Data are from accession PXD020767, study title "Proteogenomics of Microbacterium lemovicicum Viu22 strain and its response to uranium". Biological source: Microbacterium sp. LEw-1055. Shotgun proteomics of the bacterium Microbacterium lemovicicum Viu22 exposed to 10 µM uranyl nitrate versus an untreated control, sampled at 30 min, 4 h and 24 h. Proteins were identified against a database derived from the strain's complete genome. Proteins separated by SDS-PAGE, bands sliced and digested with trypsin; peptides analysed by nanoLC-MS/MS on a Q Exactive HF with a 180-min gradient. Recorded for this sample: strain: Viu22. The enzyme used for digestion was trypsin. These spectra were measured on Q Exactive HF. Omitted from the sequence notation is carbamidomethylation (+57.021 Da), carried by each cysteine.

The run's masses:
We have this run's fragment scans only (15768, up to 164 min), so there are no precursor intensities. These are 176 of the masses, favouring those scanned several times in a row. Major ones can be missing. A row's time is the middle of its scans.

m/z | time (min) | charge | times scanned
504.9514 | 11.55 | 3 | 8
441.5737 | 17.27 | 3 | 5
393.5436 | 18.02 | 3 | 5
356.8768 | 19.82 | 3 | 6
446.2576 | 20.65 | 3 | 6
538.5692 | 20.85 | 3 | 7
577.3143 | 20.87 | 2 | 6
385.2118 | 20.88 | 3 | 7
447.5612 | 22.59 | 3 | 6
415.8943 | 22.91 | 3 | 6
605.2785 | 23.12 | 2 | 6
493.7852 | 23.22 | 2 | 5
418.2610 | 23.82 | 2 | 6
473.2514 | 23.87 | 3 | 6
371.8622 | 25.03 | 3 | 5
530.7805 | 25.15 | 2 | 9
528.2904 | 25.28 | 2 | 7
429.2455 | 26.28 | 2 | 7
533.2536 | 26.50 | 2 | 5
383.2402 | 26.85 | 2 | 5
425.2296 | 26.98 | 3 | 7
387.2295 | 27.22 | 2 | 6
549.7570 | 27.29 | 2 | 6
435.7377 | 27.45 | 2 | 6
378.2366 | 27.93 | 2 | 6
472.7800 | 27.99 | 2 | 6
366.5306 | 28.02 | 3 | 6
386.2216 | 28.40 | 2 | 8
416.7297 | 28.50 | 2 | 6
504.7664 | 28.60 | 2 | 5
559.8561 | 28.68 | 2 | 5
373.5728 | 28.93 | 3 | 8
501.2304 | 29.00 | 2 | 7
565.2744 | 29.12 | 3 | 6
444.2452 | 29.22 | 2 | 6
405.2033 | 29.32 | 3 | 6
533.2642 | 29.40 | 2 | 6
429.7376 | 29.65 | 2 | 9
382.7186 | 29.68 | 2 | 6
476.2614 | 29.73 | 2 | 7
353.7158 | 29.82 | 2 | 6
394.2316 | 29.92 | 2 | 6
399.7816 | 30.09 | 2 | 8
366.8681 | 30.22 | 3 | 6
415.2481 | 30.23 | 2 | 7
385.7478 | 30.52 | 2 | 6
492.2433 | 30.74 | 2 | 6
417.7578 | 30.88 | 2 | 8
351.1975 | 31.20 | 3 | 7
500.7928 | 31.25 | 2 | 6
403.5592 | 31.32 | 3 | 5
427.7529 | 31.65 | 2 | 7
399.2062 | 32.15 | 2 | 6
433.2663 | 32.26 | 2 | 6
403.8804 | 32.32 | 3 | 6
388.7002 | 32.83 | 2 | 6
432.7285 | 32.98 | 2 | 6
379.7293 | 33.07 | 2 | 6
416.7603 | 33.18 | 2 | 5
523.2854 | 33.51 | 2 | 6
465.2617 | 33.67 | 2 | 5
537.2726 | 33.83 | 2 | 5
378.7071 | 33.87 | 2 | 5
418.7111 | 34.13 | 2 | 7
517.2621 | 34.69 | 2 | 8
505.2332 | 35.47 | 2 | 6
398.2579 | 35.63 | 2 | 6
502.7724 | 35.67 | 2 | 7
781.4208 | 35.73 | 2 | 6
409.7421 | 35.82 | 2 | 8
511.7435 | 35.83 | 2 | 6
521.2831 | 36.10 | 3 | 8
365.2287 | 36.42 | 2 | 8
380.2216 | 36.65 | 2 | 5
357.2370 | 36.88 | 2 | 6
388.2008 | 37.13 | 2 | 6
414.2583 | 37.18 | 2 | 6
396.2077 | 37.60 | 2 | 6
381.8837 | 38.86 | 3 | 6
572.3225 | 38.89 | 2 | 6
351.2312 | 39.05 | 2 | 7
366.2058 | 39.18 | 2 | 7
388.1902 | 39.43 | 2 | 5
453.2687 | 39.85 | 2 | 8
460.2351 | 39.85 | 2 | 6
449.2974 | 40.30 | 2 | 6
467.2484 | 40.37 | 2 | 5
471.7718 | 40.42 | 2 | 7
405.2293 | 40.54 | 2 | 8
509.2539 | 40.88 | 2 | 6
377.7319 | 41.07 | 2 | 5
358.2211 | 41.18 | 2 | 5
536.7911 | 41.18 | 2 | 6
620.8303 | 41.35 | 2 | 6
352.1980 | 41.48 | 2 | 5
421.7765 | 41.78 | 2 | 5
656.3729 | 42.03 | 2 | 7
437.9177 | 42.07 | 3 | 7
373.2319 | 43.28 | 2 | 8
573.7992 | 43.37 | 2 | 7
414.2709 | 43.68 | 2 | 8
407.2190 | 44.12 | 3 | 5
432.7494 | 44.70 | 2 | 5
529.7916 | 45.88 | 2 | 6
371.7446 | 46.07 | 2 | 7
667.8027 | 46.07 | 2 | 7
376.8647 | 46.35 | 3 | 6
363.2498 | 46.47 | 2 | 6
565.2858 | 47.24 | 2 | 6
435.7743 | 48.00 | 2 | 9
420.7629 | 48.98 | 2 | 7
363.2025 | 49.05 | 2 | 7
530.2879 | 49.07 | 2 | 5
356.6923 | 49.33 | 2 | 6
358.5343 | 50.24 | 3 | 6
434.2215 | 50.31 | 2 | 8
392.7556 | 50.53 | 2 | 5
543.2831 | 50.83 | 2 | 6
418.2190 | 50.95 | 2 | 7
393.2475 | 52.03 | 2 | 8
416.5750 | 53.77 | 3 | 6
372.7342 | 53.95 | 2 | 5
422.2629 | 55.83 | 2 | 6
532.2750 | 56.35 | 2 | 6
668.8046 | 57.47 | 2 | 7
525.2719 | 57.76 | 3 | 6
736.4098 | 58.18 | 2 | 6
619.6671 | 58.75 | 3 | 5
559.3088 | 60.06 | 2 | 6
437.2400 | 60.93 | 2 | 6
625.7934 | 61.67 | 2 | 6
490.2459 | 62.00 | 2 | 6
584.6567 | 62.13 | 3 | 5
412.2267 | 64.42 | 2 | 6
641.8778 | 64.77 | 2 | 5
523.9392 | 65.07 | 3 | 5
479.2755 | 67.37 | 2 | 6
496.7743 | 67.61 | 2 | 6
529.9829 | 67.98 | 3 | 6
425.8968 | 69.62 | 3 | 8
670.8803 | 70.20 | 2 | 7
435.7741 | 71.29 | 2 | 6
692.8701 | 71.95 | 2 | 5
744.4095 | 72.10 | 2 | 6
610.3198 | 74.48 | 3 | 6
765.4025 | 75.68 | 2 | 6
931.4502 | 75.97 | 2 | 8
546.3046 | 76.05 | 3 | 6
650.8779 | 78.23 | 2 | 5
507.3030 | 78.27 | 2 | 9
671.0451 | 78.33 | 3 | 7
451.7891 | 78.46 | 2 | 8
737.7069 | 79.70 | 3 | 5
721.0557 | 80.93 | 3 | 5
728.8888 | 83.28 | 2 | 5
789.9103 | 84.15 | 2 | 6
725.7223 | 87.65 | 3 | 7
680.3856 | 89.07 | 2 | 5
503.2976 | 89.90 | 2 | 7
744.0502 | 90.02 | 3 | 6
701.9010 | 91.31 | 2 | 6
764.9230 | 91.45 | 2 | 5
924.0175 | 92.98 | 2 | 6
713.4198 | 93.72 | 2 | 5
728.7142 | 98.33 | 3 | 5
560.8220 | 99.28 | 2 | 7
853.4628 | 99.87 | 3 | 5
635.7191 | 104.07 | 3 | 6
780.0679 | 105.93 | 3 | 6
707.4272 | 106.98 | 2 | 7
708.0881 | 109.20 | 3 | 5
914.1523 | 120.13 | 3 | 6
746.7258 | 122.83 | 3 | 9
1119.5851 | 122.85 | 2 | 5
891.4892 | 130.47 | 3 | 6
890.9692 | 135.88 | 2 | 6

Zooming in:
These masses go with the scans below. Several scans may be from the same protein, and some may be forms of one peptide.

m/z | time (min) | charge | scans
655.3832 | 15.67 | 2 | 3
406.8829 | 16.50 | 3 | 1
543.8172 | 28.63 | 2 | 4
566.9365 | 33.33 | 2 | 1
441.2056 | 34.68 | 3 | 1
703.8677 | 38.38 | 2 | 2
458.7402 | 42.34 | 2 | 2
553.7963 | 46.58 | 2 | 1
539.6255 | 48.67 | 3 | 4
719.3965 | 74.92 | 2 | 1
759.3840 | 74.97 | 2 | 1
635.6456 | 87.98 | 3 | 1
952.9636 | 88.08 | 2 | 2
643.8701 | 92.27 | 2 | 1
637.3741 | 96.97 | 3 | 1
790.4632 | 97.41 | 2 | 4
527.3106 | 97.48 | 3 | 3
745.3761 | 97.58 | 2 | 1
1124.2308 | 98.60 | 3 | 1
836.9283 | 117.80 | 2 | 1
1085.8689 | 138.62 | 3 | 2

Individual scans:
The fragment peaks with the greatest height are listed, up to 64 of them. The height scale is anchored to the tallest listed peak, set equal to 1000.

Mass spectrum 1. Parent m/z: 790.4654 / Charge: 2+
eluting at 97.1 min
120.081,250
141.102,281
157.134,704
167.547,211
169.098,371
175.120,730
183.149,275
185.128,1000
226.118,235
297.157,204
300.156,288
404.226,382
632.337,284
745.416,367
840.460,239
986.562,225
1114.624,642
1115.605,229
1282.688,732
Sequence: IALPAGAQLIIDTQR, probability 99%
Annotation:
PA-CO internal	141.10
a2+	157.13
PA internal	169.10
y1+	175.12
b2+	185.13
PAG internal	226.12
PAGA internal	297.16
y3+	404.23
y5+	632.34
y6+	745.42
y8+	986.56
y10+	1114.62

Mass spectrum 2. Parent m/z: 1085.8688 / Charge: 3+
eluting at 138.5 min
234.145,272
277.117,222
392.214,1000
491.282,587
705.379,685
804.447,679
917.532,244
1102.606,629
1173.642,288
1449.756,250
Sequence: TADAADYSLGQELTVDGVFEAGQLVDVVGTSK, probability 90%
Annotation:
y2+	234.15
FE internal	277.12
y4+	392.21
y5+	491.28
y7+	705.38
y8+	804.45
y9+	917.53
y11+	1102.61
y12+	1173.64
y14+	1449.76

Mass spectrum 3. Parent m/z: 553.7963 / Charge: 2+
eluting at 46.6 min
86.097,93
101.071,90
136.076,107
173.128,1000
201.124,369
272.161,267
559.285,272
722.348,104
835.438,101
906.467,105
Sequence: TVALYPEGTR, probability 90%
Annotation:
immonium L/I	86.10
immonium Y	136.08
a2+	173.13
b2+	201.12
b3+	272.16
y5+	559.29
y6+	722.35
y7+	835.44
y8+	906.47

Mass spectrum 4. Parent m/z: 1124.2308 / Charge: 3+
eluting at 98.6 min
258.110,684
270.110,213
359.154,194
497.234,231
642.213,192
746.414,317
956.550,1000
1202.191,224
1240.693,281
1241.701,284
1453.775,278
Sequence: DAATPEYTEATLREEAGLPDGVQPIGGGSILSR, probability 60%
Annotation:
b3+	258.11
PDG internal	270.11
b4+	359.15
PDGVQ internal	497.23
y8+	746.41
y10+	956.55
y13+	1240.69
y13+ isotope	1241.70

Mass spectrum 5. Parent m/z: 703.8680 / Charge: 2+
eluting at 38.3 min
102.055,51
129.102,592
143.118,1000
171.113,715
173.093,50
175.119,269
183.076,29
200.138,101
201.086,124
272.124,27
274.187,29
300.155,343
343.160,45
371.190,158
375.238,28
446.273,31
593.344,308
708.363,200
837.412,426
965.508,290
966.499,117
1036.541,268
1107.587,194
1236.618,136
Sequence: AVEAAKEDFATVR, probability 99%
Source protein: Ribosome-recycling factor (frr, A0A2T7W604, Microbacterium testaceum)
Annotation:
immonium E	102.06
a2+	143.12
b2+	171.11
AT internal	173.09
y1+	175.12
EA-H2O internal	183.08
AK internal	200.14
EA internal	201.09
EAA internal	272.12
y2+	274.19
b3+	300.16
b4+	371.19
y3+	375.24
y4+	446.27
y5+	593.34
y6+	708.36
y7+	837.41
y8+	965.51
y9+	1036.54
y10+	1107.59
y11+	1236.62

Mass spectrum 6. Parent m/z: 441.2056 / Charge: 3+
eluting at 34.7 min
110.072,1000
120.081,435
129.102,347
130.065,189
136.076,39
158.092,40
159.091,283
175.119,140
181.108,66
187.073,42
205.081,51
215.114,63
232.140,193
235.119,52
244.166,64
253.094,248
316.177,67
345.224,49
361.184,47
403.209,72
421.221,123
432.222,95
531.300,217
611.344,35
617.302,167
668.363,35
Sequence: unidentified

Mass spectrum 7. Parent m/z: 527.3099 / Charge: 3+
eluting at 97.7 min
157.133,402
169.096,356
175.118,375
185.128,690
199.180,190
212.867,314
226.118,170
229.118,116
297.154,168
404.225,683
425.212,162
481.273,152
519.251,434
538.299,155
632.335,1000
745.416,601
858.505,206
Same neutral mass as scan 1, in a different charge state. Shared peaks include scan 1's b2+, y1+, y3+, y5+ and y6+.
Sequence: IALPAGAQLIIDTQR, probability 99%
Annotation:
a2+	157.13
PA internal	169.10
y1+	175.12
b2+	185.13
PAG internal	226.12
ID internal	229.12
PAGA internal	297.15
y3+	404.23
PAGAQ internal	425.21
y4+	519.25
PAGAQL internal	538.30
y5+	632.34
y6+	745.42
y7+	858.51

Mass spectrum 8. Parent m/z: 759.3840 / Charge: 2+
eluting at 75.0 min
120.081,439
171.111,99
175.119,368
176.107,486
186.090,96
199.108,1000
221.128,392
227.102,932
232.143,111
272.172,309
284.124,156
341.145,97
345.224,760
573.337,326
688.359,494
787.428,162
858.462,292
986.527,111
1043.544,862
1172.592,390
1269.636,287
Sequence: FTPEGGAAVDIDLGR, probability 99%
Annotation:
immonium F	120.08
AV internal	171.11
y1+	175.12
TP internal	199.11
a2+	221.13
PE internal	227.10
y2+	232.14
PEG internal	284.12
PEGG internal	341.15
y3+	345.22
y5+	573.34
y6+	688.36
y7+	787.43
y8+	858.46
y10+	986.53
y11+	1043.54
y12+	1172.59
y13+	1269.64

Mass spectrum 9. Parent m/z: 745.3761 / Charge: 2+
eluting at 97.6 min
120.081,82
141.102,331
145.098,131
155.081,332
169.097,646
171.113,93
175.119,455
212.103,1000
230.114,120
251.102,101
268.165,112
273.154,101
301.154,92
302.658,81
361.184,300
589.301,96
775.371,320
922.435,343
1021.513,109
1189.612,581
Sequence: ATGAPAVFWLDADR, probability 99%
Annotation:
immonium F	120.08
AP-CO internal	141.10
a2+	145.10
b2-H2O+	155.08
AP internal	169.10
AV internal	171.11
y1+	175.12
b3-H2O+	212.10
b3+	230.11
PAV internal	268.17
a4+	273.15
b4+	301.15
y3+	361.18
y5+	589.30
y6+	775.37
y7+	922.44
y8+	1021.51
y10+	1189.61

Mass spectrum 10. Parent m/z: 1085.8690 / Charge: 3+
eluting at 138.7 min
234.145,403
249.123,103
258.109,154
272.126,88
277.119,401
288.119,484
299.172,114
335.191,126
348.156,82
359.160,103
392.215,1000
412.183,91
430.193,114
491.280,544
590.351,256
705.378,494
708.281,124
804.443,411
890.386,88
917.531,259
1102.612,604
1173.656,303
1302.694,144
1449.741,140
Same precursor as scan 2 and at about the same time. Recurring here: that scan's y4+, y5+, y7+, y8+, y9+, y11+, y12+ and y14+.
Sequence: TADAADYSLGQELTVDGVFEAGQLVDVVGTSK, probability 99%
Annotation:
y2+	234.15
FE-CO internal	249.12
QE internal	258.11
VDG internal	272.13
FE internal	277.12
b3+	288.12
LGQ internal	299.17
y3+	335.19
FEA internal	348.16
b4+	359.16
y4+	392.22
b5-H2O+	412.18
b5+	430.19
y5+	491.28
y6+	590.35
y7+	705.38
b7+	708.28
y8+	804.44
b9-H2O+	890.39
y9+	917.53
y11+	1102.61
y12+	1173.66
y13+	1302.69
y14+	1449.74

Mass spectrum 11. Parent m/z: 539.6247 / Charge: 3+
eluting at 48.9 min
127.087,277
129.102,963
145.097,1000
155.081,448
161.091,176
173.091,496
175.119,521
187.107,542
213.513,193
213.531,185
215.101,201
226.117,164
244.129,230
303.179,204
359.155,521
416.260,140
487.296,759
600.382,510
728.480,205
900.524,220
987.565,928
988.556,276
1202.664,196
Sequence: ATSGVDVSGDKIALQR, probability 99%
Annotation:
a2+	145.10
b2-H2O+	155.08
b2+	173.09
y1+	175.12
VS internal	187.11
VD internal	215.10
DK internal	244.13
y2+	303.18
SGVD internal	359.16
y3+	416.26
y4+	487.30
y5+	600.38
y6+	728.48
y8+	900.52
y9+	987.57

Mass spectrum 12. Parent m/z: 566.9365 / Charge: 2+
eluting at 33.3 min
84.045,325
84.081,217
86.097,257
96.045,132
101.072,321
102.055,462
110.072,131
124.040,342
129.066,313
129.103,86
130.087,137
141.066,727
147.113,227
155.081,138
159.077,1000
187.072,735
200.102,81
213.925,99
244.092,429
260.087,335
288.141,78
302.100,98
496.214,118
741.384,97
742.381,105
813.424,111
Sequence: unknown

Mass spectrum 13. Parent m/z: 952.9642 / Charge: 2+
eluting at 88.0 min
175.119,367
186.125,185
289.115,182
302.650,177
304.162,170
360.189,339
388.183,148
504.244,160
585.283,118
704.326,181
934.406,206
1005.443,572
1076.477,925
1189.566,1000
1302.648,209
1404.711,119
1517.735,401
Sequence: SSNVNTIIAATEAEAEER, probability 99%
Annotation:
y1+	175.12
b3+	289.12
y2+	304.16
a4+	360.19
b4+	388.18
y4+	504.24
y6+	704.33
y8+	934.41
y9+	1005.44
y10+	1076.48
y11+	1189.57
y12+	1302.65
y14+	1517.74

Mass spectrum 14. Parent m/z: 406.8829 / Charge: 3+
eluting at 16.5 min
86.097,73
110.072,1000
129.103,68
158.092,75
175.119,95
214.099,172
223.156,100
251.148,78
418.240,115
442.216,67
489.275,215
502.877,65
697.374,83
Sequence: DGVHIAHAATAR, probability 90%
Annotation:
immonium L/I	86.10
immonium H	110.07
y1-NH3+	158.09
y1+	175.12
HI-CO internal	223.16
HI internal	251.15
y4+	418.24
y5+	489.28
y7+	697.37

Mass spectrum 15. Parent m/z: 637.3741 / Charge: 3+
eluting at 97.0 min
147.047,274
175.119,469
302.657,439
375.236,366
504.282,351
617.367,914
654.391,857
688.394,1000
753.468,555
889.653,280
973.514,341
Sequence: VIRDGIVLADGLAIESLR, probability 90%
Annotation:
y1+	175.12
y3+	375.24
y4+	504.28
y5+	617.37
b6+	654.39
y6+	688.39
b7+	753.47
y9+	973.51

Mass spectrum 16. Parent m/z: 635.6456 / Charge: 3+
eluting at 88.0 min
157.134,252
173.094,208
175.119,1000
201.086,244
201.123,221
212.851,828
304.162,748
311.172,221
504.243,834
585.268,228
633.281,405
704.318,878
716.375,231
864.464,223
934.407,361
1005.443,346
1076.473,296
The same neutral mass as scan 13, at another charge and at about the same time. Shared peaks include scan 13's y1+, y2+, y4+, y6+, y8+, y9+ and y10+.
Sequence: SSNVNTIIAATEAEAEER, probability 90%
Annotation:
y1+	175.12
EA internal	201.09
y2+	304.16
y4+	504.24
b6-H2O+	585.27
y5+	633.28
y6+	704.32
y8+	934.41
y9+	1005.44
y10+	1076.47

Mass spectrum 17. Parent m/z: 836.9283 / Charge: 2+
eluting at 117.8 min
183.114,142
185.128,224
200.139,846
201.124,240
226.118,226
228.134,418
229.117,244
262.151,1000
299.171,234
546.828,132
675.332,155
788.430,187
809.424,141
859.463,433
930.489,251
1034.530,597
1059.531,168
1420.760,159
Sequence: NLGTDLEAAIQAVDSR, probability 90%
Annotation:
AI internal	185.13
a2+	200.14
DL-CO internal	201.12
b2+	228.13
DL internal	229.12
y2+	262.15
QAV internal	299.17
y6+	675.33
y7+	788.43
y8+	859.46
y9+	930.49
y10+	1059.53

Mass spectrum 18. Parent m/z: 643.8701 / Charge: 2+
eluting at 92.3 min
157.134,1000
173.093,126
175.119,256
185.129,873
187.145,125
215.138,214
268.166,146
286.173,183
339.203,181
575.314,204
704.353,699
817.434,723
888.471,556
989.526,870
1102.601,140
Sequence: ALITALEEVTAR, probability 99%
Annotation:
a2+	157.13
TA internal	173.09
y1+	175.12
b2+	185.13
IT-CO internal	187.15
IT internal	215.14
ITA-H2O internal	268.17
ITA internal	286.17
y5+	575.31
y6+	704.35
y7+	817.43
y8+	888.47
y9+	989.53
y10+	1102.60

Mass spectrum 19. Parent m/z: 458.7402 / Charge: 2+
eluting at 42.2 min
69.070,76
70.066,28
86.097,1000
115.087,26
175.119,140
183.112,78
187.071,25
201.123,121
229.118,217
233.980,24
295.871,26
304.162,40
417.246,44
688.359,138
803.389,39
Sequence: IDAAELER, probability 99%
Annotation:
immonium L/I	86.10
y1+	175.12
DA internal	187.07
a2+	201.12
b2+	229.12
y2+	304.16
y3+	417.25
y6+	688.36
y7+	803.39

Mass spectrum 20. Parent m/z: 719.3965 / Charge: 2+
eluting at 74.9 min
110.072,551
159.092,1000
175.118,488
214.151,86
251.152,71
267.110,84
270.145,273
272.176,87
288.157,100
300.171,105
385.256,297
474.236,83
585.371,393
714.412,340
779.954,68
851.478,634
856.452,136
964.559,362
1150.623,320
Sequence: SSIWLHESIPLR, probability 99%
Annotation:
immonium H	110.07
immonium W	159.09
y1+	175.12
LH internal	251.15
HE internal	267.11
b3-H2O+	270.15
IW-CO internal	272.18
b3+	288.16
IW internal	300.17
y3+	385.26
b4+	474.24
y5+	585.37
y6+	714.41
y7+	851.48
y8+	964.56
y9+	1150.62

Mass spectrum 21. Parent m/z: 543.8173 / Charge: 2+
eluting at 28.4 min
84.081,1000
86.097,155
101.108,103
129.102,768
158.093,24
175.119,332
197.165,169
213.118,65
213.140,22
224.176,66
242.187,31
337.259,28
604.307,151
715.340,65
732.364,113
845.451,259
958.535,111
Sequence: KLLQSNLDR, probability 99%
Annotation:
immonium K-NH3	84.08
immonium L/I	86.10
a1+	101.11
y1-NH3+	158.09
y1+	175.12
b2-H2O+	224.18
b2+	242.19
b3-H2O+	337.26
y5+	604.31
y6-NH3+	715.34
y6+	732.36
y7+	845.45
y8+	958.54

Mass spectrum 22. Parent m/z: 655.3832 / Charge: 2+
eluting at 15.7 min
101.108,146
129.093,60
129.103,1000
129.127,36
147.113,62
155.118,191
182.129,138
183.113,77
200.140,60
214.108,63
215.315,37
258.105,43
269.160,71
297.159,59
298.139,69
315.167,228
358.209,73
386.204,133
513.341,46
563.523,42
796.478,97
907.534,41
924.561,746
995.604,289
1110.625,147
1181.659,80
Sequence: KADAPASRPGVLK, probability 99%
Annotation:
a1+	101.11
y1-H2O+	129.10
y1+	147.11
b2-H2O+	182.13
b2-NH3+	183.11
b2+	200.14
b3-H2O+	297.16
b3-NH3+	298.14
b3+	315.17
a4+	358.21
b4+	386.20
y5+	513.34
y9-NH3+	907.53
y9+	924.56
y10+	995.60
y11+	1110.63
y12+	1181.66

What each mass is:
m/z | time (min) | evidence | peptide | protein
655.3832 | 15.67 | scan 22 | KADAPASRPGVLK | -
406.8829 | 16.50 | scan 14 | DGVHIAHAATAR | -
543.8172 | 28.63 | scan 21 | KLLQSNLDR | -
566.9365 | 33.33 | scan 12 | unassigned | -
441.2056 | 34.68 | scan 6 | unassigned | -
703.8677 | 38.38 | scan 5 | AVEAAKEDFATVR | frr
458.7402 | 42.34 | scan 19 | IDAAELER | -
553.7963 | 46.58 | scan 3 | TVALYPEGTR | -
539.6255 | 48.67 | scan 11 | ATSGVDVSGDKIALQR | -
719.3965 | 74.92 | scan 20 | SSIWLHESIPLR | -
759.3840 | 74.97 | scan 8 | FTPEGGAAVDIDLGR | -
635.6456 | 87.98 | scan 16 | SSNVNTIIAATEAEAEER | -
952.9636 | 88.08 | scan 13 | SSNVNTIIAATEAEAEER | -
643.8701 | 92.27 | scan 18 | ALITALEEVTAR | -
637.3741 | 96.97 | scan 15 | VIRDGIVLADGLAIESLR | -
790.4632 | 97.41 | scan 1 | IALPAGAQLIIDTQR | -
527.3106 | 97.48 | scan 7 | IALPAGAQLIIDTQR | -
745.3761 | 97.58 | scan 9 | ATGAPAVFWLDADR | -
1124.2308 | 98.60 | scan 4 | DAATPEYTEATLREEAGLPDGVQPIGGGSILSR (uncertain) | -
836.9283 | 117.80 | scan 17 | NLGTDLEAAIQAVDSR | -
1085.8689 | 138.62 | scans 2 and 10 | TADAADYSLGQELTVDGVFEAGQLVDVVGTSK | -